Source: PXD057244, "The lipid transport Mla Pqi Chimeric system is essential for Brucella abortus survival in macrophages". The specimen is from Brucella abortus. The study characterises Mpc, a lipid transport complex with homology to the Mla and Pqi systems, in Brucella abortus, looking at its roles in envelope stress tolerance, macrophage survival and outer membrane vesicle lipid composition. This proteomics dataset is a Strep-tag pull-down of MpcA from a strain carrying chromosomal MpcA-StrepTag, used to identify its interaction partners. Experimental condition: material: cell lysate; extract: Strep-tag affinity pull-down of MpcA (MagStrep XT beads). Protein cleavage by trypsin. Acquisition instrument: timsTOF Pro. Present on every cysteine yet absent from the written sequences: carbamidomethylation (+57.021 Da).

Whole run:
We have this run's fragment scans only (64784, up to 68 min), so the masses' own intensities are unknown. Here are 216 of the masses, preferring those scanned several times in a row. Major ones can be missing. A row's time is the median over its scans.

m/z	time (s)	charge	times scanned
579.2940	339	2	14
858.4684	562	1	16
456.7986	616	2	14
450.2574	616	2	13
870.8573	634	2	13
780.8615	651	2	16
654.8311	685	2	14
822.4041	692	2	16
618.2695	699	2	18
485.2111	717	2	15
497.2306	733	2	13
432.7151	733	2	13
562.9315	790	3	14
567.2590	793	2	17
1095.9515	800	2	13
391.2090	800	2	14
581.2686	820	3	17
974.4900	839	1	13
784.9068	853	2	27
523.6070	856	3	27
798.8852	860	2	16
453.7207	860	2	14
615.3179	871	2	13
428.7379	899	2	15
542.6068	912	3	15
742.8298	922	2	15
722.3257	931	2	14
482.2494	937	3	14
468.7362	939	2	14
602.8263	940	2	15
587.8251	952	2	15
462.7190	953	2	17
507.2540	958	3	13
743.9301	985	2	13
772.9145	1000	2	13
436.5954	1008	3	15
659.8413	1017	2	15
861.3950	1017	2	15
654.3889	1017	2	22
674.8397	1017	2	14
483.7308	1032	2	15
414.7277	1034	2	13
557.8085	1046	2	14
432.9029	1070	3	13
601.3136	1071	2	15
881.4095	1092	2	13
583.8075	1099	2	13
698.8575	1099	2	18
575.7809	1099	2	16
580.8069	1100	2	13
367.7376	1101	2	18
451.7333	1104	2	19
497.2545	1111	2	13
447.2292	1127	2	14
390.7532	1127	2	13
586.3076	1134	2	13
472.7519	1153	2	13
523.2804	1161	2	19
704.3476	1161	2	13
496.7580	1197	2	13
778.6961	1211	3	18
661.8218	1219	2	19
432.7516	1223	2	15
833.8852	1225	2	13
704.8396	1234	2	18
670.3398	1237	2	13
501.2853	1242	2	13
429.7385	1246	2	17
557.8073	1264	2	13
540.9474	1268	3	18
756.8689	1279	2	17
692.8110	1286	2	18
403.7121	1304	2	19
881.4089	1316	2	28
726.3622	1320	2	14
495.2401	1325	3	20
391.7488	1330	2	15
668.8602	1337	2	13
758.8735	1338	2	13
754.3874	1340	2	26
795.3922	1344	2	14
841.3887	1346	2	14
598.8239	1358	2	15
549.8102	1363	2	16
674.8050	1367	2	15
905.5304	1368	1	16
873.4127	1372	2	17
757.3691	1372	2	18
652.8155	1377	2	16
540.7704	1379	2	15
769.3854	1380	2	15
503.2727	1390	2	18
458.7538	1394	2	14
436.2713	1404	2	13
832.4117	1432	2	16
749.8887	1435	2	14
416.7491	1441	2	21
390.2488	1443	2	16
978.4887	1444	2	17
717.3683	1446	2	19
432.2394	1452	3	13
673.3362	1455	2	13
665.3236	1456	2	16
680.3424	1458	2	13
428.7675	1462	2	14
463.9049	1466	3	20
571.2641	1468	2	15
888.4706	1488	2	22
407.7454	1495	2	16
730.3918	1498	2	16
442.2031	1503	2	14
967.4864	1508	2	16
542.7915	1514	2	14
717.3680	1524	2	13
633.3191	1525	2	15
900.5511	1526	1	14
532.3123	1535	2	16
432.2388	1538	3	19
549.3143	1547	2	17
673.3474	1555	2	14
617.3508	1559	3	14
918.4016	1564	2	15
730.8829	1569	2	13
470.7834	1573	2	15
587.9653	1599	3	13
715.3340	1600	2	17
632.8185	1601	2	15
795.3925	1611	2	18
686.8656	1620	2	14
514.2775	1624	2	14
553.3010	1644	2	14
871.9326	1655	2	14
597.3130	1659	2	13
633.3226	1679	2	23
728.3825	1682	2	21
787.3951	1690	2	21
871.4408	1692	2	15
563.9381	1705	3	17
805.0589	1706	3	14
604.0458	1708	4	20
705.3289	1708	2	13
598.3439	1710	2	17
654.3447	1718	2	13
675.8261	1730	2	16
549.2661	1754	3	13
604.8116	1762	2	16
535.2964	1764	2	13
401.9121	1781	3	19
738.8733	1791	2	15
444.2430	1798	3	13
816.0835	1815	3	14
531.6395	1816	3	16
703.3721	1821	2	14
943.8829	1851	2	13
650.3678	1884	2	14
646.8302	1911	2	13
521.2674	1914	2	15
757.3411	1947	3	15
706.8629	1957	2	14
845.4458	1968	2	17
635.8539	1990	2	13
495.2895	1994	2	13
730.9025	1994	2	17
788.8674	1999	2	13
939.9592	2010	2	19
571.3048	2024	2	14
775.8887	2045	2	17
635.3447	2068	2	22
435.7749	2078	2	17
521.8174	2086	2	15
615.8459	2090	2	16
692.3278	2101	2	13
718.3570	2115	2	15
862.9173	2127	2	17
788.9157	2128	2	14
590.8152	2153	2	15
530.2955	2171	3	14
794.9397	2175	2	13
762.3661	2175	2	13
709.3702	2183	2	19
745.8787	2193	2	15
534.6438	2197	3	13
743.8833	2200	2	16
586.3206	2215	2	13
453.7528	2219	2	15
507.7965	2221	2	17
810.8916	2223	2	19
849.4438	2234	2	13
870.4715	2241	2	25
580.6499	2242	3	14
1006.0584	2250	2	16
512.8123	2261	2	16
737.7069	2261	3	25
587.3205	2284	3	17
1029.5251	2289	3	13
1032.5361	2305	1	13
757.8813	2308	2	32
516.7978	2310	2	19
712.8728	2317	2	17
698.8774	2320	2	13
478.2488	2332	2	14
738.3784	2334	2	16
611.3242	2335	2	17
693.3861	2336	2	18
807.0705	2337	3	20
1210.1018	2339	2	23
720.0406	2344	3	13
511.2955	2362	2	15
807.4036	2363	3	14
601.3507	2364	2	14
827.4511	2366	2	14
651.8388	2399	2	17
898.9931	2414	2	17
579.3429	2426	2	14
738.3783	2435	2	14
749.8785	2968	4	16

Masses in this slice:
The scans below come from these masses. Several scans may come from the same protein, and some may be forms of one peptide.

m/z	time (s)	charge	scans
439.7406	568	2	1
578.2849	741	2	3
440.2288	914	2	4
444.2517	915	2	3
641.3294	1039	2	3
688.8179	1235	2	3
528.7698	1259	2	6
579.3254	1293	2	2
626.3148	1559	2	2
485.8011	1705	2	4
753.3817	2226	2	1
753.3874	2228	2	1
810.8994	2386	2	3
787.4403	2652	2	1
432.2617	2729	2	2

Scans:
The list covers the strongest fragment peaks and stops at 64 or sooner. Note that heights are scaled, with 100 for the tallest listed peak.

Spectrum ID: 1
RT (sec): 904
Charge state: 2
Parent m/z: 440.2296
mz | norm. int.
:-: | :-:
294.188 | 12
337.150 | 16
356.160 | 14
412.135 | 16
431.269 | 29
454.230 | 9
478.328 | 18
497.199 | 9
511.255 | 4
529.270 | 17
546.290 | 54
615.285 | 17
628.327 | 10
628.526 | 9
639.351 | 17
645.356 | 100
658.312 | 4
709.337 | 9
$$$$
Ranked matches: {"AYVDNGLK": "strong"}
Fragment annotation: y4 (431.269) | y5-NH3 (529.270) | y5 (546.290) | y6-NH3 (628.327) | y6 (645.356)

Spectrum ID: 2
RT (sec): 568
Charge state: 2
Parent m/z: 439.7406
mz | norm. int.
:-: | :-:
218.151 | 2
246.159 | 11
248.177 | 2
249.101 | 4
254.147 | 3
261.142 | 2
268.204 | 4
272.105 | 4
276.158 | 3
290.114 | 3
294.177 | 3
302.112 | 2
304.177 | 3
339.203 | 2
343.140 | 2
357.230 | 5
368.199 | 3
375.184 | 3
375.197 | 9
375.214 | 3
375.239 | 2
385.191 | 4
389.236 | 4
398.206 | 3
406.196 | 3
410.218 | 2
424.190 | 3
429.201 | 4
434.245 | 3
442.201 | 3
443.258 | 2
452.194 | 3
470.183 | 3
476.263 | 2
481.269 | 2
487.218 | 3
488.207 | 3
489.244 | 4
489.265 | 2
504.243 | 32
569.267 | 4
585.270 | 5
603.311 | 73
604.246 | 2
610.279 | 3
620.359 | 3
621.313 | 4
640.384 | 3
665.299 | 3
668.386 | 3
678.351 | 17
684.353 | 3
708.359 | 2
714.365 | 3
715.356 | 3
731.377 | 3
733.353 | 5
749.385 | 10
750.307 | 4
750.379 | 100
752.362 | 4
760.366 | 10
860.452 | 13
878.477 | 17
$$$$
Ranked matches: {"KFVEEAR": "very strong"}
Fragment annotation: y2 (246.159) | a2 (248.177) | b3-H2O (357.230) | y3 (375.197) | b3 (375.239) | int. VEEA (429.201) | y4-NH3 (487.218) | y4 (504.243) | y5 (603.311) | y6-NH3 (733.353) | y6 (750.379) | prec (878.477)

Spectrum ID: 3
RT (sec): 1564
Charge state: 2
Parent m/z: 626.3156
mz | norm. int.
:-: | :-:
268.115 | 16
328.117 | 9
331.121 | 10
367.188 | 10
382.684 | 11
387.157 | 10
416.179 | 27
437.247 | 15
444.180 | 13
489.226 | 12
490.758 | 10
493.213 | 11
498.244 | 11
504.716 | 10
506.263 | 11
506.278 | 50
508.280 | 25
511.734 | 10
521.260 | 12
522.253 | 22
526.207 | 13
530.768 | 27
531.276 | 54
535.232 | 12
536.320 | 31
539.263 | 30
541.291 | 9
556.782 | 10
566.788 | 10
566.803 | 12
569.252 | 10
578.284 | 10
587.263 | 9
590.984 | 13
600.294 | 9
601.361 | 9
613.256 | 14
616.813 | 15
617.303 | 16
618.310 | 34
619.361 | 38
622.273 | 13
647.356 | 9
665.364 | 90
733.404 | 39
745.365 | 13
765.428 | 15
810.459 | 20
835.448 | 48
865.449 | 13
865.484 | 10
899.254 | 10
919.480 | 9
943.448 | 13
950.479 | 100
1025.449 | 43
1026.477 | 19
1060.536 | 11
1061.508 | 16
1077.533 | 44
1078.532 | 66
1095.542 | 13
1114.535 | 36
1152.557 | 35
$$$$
Ranked matches: {"VGDDTVEVVYR": "very strong"}
Fragment annotation: b4 (387.157) | y3 (437.247) | y8^2+ (490.758) | y4 (536.320) | y9-H2O^2+ (539.263) | b6-H2O (569.252) | b6 (587.263) | prec-H2O^2+ (617.303) | y5-H2O (647.356) | y5 (665.364) | y7 (865.484) | y9-H2O (1077.533) | y9 (1095.542) | y10 (1152.557)
Probably mixed in: TAQDTNLSLMR [z=2] - b4 (416.179) | y4 (506.278) | y5 (619.361) | y6 (733.404)

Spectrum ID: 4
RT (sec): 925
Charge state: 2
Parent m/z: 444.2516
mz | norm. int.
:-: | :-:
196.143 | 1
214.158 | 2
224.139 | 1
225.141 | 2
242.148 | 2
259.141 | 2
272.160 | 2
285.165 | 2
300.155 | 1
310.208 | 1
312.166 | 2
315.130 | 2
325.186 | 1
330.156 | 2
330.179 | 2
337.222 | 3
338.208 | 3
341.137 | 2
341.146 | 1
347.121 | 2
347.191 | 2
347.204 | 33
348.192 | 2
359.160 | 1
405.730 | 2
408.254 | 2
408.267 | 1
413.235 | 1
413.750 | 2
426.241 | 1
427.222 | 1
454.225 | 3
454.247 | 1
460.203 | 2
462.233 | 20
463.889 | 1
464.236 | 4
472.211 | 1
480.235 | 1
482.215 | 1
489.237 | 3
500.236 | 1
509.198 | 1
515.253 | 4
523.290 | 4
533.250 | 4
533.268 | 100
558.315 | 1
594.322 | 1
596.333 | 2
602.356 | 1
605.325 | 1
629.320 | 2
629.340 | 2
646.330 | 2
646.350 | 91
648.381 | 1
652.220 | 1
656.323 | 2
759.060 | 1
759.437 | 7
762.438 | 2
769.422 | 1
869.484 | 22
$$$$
Ranked matches: {"QIIADATR": "very strong"}
Fragment annotation: a2 (214.158) | b2-H2O (224.139) | b2 (242.148) | y2-NH3 (259.141) | int. IAD (300.155) | y3-NH3 (330.179) | b3-H2O (337.222) | b3-NH3 (338.208) | y3 (347.204) | b4-H2O (408.267) | y4 (462.233) | y5-H2O (515.253) | b5-H2O (523.290) | y5 (533.268) | b6-H2O (594.322) | y6-NH3 (629.320) | y6 (646.350) | y7 (759.437)

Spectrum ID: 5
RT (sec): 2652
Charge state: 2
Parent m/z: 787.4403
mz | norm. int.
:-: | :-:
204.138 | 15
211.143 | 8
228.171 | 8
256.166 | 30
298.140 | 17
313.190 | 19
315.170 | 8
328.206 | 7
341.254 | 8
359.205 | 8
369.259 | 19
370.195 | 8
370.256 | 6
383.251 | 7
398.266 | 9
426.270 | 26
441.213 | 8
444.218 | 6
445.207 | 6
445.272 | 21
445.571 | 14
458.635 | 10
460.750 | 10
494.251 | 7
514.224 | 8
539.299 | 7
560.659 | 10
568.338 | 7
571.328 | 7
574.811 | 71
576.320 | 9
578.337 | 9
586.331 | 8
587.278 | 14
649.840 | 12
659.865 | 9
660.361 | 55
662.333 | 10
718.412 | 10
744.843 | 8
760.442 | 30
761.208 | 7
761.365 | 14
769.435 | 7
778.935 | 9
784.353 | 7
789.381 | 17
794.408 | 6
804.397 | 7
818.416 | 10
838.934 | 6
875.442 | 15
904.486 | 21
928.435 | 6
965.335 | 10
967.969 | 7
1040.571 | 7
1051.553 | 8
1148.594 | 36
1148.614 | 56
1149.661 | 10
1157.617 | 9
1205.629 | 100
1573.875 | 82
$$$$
Ranked matches: {"VGVIGPFSGPFALQGK": "very strong"}
Fragment annotation: y2 (204.138) | a3 (228.171) | b3 (256.166) | int. ALQ (313.190) | y3-NH3 (315.170) | b5 (426.270) | y4 (445.272) | y11^2+ (574.811) | y13^2+ (659.865) | y7 (760.442) | prec-NH3^2+ (778.935) | y9 (904.486) | b11-H2O (1040.571) | y10 (1051.553) | y11 (1148.614) | y12 (1205.629) | prec (1573.875)

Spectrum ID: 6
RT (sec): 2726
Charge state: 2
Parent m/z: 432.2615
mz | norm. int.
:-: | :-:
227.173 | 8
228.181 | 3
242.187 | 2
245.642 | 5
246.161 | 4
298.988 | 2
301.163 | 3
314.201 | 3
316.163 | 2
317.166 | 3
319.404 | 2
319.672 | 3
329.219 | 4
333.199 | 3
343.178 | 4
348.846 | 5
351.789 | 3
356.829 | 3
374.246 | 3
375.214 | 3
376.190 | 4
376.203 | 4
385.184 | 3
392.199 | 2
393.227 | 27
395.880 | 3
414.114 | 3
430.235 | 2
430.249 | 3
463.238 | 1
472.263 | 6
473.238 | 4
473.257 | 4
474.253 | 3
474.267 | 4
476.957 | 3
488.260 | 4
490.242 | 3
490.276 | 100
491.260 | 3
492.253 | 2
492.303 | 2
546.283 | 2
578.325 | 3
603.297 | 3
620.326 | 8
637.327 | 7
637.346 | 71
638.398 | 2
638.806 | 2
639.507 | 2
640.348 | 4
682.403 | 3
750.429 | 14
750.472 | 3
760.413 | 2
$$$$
Ranked matches: {"LLFPFAR": "very strong"}
Fragment annotation: b2 (227.173) | y4^2+ (245.642) | y2 (246.161) | int. PFA (316.163) | b3 (374.246) | y3-H2O (375.214) | y3-NH3 (376.203) | int. FPF (392.199) | y3 (393.227) | y4-H2O (472.263) | y4-NH3 (473.257) | y4 (490.276) | y5-NH3 (620.326) | y5 (637.346) | y6 (750.429)

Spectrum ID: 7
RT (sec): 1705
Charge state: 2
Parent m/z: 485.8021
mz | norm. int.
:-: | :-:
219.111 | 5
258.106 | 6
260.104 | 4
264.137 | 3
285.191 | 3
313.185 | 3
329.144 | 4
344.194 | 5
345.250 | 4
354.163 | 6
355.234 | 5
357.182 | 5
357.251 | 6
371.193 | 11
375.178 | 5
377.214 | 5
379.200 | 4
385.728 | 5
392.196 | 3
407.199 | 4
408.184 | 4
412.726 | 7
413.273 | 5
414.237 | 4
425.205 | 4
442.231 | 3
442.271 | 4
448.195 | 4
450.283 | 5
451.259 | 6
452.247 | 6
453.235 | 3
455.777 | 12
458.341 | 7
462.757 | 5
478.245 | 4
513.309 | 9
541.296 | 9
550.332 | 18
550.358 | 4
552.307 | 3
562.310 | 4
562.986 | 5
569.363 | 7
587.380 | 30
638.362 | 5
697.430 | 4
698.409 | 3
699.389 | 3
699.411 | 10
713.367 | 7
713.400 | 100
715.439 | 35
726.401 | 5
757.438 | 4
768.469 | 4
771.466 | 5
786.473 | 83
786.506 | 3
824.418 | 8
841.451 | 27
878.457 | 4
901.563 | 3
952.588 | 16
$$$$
Ranked matches: {"ALAQELVVK": "very strong"}
Fragment annotation: y5-H2O^2+ (285.191) | int. AQE (329.144) | y3 (345.250) | int. QEL (371.193) | int. LAQE (442.231) | y8^2+ (450.283) | y4 (458.341) | y5-H2O (569.363) | y5 (587.380) | y6-H2O (697.430) | y6-NH3 (698.409) | y6 (715.439) | y7-H2O (768.469) | y7 (786.473)

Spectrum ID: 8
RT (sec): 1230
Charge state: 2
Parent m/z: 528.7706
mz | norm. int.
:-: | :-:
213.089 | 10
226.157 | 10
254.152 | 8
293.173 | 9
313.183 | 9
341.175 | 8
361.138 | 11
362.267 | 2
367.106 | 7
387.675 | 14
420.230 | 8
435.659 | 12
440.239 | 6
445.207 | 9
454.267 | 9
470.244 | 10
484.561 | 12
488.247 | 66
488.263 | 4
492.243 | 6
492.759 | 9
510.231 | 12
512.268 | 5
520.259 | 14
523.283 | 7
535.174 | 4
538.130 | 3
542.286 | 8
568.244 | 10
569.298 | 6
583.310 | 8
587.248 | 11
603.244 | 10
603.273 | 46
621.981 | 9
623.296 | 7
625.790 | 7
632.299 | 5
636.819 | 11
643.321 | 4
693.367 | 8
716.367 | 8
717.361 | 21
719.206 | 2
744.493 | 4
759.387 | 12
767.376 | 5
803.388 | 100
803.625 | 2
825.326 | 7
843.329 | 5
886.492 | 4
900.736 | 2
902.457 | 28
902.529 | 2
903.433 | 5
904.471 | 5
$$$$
Ranked matches: {"GPVSIDPESR": "very strong"}
Fragment annotation: int. DP (213.089) | a3 (226.157) | b3 (254.152) | b5 (454.267) | y4-H2O (470.244) | y4 (488.247) | int. PVSID (512.268) | prec-NH3^2+ (520.259) | b6 (569.298) | y5 (603.273) | y6 (716.367) | y7 (803.388) | y8 (902.457)

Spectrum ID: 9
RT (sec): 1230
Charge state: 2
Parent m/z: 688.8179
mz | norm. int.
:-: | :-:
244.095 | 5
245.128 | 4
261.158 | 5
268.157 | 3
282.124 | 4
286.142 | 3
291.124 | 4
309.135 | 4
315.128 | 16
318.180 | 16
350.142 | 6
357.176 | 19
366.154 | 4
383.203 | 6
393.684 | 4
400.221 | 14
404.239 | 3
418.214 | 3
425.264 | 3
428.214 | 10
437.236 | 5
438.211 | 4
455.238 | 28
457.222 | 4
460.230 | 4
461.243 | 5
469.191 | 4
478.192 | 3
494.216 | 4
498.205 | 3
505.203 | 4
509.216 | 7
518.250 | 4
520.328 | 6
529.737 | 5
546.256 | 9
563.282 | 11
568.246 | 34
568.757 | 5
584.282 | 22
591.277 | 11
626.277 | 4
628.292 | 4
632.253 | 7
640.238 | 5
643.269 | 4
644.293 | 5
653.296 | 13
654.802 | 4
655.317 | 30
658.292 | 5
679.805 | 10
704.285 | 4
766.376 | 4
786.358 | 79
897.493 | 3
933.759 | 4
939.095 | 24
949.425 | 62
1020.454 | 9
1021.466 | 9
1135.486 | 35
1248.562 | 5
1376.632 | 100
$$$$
Ranked matches: {"AGIDAYMAEHGNK": "very strong"}
Fragment annotation: y2 (261.158) | int. GID (286.142) | y3 (318.180) | b4 (357.176) | y7^2+ (393.684) | a5 (400.221) | b5 (428.214) | y4-NH3 (438.211) | y4 (455.238) | int. MAEH (469.191) | a6 (563.282) | y10^2+ (568.246) | y5 (584.282) | b6 (591.277) | y12-H2O^2+ (644.293) | y12^2+ (653.296) | y6 (655.317) | prec-H2O^2+ (679.805) | y7 (786.358) | y8 (949.425) | y9 (1020.454) | y9 iso1 (1021.466) | y10 (1135.486) | y11 (1248.562) | prec (1376.632)

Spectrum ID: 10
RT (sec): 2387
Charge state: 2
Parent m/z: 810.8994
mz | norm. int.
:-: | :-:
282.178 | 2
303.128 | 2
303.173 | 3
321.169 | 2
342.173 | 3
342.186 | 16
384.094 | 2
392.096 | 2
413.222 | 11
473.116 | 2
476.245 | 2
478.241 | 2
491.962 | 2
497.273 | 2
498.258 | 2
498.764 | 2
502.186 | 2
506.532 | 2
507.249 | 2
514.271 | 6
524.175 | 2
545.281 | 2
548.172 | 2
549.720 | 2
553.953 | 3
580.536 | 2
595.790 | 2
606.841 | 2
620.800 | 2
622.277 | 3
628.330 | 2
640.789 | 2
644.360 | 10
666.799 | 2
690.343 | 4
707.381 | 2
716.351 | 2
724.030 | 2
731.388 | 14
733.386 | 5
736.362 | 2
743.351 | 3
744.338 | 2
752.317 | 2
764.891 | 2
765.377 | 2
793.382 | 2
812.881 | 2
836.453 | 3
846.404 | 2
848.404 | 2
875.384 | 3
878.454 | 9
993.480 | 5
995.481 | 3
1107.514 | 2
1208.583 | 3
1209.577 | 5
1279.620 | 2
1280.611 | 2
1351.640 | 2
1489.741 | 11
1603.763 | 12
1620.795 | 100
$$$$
Ranked matches: {"MPLATNDFSPIMQR": "very strong"}
Fragment annotation: y2 (303.173) | b3 (342.186) | b4 (413.222) | int. PLATN (497.273) | b5 (514.271) | y10-H2O^2+ (595.790) | y5 (644.360) | y6 (731.388) | y13-H2O^2+ (736.362) | b7 (743.351) | y7 (878.454) | y8 (993.480) | y9 (1107.514) | y10 (1208.583) | y11 (1279.620) | y13 (1489.741) | prec (1620.795)

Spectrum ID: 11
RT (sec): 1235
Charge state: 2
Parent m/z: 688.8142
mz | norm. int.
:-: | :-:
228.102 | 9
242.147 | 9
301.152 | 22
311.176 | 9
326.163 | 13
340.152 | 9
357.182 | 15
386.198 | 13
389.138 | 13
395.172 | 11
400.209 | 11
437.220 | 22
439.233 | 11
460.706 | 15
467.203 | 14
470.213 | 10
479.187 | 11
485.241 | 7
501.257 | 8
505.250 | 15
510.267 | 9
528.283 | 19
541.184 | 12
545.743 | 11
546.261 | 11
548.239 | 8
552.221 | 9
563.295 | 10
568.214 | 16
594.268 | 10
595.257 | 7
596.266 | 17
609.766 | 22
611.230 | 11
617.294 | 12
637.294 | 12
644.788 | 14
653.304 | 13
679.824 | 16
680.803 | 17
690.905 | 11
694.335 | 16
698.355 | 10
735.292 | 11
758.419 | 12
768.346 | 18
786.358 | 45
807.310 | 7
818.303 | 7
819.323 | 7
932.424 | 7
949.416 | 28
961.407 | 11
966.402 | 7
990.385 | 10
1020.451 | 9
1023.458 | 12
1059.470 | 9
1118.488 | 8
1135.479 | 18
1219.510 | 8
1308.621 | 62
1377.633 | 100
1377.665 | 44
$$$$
The same precursor as scan 9 and at about the same time. The peaks in common include scan 9's b4, y7, y8, y9, y10 and y12^2+.
Ranked matches: {"AGIDAYMAEHGNK": "very strong"}
Fragment annotation: b3 (242.147) | y3-NH3 (301.152) | b4 (357.182) | y6-H2O (637.294) | y12-NH3^2+ (644.788) | y12^2+ (653.304) | prec-H2O^2+ (679.824) | y7-H2O (768.346) | y7 (786.358) | y8 (949.416) | y9 (1020.451) | b10 (1059.470) | y10 (1135.479)

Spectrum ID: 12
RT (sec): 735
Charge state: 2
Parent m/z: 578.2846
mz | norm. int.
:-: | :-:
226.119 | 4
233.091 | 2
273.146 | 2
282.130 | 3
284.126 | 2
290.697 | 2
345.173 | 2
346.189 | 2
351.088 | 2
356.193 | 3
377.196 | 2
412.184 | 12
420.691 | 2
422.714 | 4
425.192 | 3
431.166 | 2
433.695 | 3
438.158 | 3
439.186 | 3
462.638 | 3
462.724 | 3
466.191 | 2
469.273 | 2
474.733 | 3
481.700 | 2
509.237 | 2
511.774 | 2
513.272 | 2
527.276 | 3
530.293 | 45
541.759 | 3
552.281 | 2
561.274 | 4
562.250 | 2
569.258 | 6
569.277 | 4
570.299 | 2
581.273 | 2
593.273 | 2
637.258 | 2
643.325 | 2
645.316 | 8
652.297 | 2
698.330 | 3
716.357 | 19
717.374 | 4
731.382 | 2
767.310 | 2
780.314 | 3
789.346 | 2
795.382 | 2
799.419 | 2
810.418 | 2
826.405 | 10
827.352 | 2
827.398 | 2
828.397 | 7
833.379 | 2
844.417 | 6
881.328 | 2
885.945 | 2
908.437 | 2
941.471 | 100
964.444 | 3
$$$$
Ranked matches: {"DVPQADPAQSK": "very strong"}
Fragment annotation: int. PQ (226.119) | int. ADP (284.126) | y3-NH3 (345.173) | int. PQAD (412.184) | y8^2+ (422.714) | y9-NH3^2+ (462.724) | int. PQADP (509.237) | y5-NH3 (513.272) | y5 (530.293) | prec-H2O^2+ (569.277) | y6 (645.316) | y7 (716.357) | y8-H2O (826.405) | y8-NH3 (827.398) | y8 (844.417) | y9 (941.471)

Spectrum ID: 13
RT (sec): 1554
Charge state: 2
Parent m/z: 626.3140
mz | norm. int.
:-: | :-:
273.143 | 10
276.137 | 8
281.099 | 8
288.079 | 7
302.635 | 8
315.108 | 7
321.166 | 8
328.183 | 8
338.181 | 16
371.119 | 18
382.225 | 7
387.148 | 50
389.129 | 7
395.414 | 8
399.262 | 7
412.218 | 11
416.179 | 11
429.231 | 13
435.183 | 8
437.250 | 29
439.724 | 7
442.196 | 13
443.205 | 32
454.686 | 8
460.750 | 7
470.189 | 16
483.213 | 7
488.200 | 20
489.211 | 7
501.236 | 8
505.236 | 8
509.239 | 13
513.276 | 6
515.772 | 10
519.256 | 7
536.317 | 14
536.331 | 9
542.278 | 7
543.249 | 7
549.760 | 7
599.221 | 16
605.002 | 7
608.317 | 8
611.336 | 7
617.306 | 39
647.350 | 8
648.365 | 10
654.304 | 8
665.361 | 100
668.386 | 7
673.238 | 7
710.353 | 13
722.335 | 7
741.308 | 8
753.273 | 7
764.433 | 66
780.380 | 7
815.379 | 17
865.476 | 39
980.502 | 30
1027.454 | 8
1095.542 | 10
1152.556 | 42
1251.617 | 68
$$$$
Same precursor as scan 3 and at about the same time. Recurring here: scan 3's b4, y3, y4, y5, y7, y9 and y10.
Ranked matches: {"VGDDTVEVVYR": "very strong"}
Fragment annotation: y2 (338.181) | b4 (387.148) | int. GDDT (389.129) | int. TVEV (429.231) | y3 (437.250) | b5-H2O (470.189) | b5 (488.200) | y4 (536.317) | prec-H2O^2+ (617.306) | y5-H2O (647.350) | y5 (665.361) | y6 (764.433) | b8 (815.379) | y7 (865.476) | y8 (980.502) | y9 (1095.542) | y10 (1152.556) | prec (1251.617)

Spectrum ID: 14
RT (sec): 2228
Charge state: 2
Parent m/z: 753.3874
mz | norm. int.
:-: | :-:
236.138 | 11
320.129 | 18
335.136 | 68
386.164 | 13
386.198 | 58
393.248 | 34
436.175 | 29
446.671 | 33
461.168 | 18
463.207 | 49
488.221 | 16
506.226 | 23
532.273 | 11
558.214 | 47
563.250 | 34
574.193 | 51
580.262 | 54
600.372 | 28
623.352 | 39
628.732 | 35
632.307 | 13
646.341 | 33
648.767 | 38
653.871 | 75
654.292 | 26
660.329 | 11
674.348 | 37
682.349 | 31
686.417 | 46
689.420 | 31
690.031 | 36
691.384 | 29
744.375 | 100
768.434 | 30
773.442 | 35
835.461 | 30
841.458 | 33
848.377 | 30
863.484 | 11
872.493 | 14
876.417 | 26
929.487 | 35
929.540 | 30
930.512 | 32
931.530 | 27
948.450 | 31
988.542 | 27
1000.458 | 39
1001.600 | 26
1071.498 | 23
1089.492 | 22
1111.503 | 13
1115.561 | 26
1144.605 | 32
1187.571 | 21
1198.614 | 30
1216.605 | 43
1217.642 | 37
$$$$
Ranked matches: {"AAFTDAGGEVVEAIR": "very strong"}
Fragment annotation: b5-H2O (488.221) | b5 (506.226) | y13^2+ (682.349) | y6 (686.417) | prec-H2O^2+ (744.375) | y8 (872.493) | y9 (929.487) | b11-H2O (1000.458) | y11 (1115.561) | y12-H2O (1198.614) | y12 (1216.605)

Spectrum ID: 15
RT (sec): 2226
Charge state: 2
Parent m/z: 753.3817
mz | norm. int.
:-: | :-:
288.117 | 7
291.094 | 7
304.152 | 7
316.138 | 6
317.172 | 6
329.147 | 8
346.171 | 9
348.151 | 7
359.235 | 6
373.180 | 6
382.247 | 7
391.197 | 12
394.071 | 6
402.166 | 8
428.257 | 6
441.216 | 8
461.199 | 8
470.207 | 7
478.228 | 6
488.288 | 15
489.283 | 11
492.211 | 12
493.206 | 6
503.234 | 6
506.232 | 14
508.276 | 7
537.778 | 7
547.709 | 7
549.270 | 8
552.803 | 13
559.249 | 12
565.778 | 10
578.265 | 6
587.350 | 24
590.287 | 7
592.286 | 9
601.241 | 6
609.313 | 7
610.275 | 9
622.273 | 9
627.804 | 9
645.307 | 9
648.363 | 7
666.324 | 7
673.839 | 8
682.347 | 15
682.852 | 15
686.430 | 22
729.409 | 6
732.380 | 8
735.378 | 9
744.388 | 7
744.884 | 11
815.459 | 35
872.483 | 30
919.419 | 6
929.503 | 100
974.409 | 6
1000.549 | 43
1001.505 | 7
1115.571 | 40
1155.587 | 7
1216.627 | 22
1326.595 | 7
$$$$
Same precursor as scan 14 and at about the same time. The peaks in common include that scan's b5, y6, y8, y9, y11, y12 and y13^2+.
Ranked matches: {"AAFTDAGGEVVEAIR": "very strong"}
Fragment annotation: y3 (359.235) | b4-H2O (373.180) | b4 (391.197) | a5 (478.228) | y4 (488.288) | b5 (506.232) | b6-H2O (559.249) | y5 (587.350) | y13-NH3^2+ (673.839) | y13^2+ (682.347) | y13^2+ iso1 (682.852) | y6 (686.430) | prec-H2O^2+ (744.388) | prec-NH3^2+ (744.884) | y7 (815.459) | y8 (872.483) | b10 (919.419) | y9 (929.503) | y10 (1000.549) | y11 (1115.571) | y12 (1216.627)

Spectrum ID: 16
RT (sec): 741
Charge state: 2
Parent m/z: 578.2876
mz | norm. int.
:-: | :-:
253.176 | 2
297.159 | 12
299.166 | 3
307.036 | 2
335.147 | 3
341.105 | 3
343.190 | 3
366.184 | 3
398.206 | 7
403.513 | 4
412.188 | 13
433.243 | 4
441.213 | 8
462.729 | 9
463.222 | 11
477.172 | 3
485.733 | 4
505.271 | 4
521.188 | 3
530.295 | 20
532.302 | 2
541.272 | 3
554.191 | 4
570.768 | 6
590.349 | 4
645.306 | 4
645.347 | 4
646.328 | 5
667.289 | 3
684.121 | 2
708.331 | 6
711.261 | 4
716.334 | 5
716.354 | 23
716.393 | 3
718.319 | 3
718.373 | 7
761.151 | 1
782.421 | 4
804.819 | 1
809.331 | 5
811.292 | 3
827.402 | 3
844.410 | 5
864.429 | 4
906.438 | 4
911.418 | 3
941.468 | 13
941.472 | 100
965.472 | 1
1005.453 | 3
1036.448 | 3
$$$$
The same precursor as scan 12 and at about the same time. Shared peaks include scan 12's y5, y7, y8 and y9.
Ranked matches: {"DVPQADPAQSK": "very strong"}
Fragment annotation: y4 (433.243) | y9-NH3^2+ (462.729) | y5 (530.295) | y7 (716.354) | y8-NH3 (827.402) | y8 (844.410) | y9 (941.468)

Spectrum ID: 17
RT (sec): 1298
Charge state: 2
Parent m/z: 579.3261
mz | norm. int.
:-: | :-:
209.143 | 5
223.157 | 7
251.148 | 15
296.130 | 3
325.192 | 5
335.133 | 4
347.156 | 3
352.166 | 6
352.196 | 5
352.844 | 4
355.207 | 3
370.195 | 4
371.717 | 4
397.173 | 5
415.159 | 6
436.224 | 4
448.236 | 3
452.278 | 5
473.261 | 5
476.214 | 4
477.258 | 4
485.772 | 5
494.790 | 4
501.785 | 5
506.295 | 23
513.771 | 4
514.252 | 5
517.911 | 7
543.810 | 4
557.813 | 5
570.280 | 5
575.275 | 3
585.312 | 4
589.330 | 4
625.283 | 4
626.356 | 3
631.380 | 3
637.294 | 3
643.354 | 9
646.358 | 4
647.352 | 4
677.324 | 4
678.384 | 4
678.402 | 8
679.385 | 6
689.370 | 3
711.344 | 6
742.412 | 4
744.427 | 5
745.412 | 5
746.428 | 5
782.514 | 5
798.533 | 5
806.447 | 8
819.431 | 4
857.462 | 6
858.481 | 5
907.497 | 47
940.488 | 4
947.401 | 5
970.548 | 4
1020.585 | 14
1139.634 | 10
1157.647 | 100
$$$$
Ranked matches: {"HITQNIYLR": "very strong"}
Fragment annotation: a2 (223.157) | b2 (251.148) | b3 (352.196) | y8-H2O^2+ (501.785) | y5 (678.402) | b6-H2O (689.370) | y6 (806.447) | y7 (907.497) | y8 (1020.585)

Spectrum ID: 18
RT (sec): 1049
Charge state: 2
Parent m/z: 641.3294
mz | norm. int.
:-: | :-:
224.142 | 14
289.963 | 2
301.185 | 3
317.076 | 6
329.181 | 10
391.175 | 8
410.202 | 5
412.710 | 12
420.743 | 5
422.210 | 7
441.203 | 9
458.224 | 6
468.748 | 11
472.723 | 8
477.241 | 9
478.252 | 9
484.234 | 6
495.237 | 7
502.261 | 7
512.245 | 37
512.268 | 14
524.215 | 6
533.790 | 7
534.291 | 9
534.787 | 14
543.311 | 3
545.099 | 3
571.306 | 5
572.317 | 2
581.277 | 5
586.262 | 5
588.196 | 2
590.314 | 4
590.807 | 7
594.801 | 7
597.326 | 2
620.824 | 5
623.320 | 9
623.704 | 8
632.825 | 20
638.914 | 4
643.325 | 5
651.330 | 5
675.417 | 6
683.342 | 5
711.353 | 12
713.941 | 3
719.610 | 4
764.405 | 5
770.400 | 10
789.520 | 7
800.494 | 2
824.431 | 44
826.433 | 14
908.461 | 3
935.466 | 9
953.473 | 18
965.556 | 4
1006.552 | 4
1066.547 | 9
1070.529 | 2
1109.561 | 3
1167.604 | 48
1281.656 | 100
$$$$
Ranked matches: {"NTLELAQHAER": "very strong"}
Fragment annotation: a3 (301.185) | b3 (329.181) | b4-NH3 (441.203) | b4 (458.224) | y8^2+ (477.241) | y9^2+ (533.790) | y9^2+ iso1 (534.291) | a5 (543.311) | b5 (571.306) | prec-NH3^2+ (632.825) | y6 (711.353) | b7 (770.400) | y7 (824.431) | y8-H2O (935.466) | y8 (953.473) | y9 (1066.547) | y10 (1167.604) | prec (1281.656)

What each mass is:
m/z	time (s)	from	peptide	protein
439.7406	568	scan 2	KFVEEAR	BruAb2_0578
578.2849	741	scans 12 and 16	DVPQADPAQSK	BruAb2_0578
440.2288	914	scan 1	AYVDNGLK	BruAb2_0578
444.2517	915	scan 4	QIIADATR	secB
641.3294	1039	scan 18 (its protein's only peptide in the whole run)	NTLELAQHAER	Luciferase-like monooxygenase (Q57D50) (rests on one peptide)
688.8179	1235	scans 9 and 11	AGIDAYMAEHGNK	BruAb2_0578
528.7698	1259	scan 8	GPVSIDPESR	BruAb2_0578
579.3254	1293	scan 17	HITQNIYLR	BruAb2_0578
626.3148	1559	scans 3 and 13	VGDDTVEVVYR	BruAb2_0578
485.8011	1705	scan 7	ALAQELVVK	BruAb2_0578
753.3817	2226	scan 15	AAFTDAGGEVVEAIR	BruAb2_0578
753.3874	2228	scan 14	AAFTDAGGEVVEAIR	BruAb2_0578
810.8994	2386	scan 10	MPLATNDFSPIMQR	BruAb2_0578
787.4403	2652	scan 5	VGVIGPFSGPFALQGK	BruAb2_0578
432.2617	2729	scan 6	LLFPFAR	secB

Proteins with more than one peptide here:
- Scans 1, 2, 3, 5, 7, 8, 9, 10, 11, 12, 13, 14, 15, 16 and 17: 11 peptides of Leu/Ile/Val-binding protein homolog 6 (BruAb2_0578, Q578E0). These scans cover residues 26-41, 45-88, 179-207, 232-239, 284-290 and 343-361 of its 390 residues.
- Scans 4 and 6: 2 peptides of Protein-export protein SecB (secB, P0C125). These scans cover residues 116-130 of its 163 residues.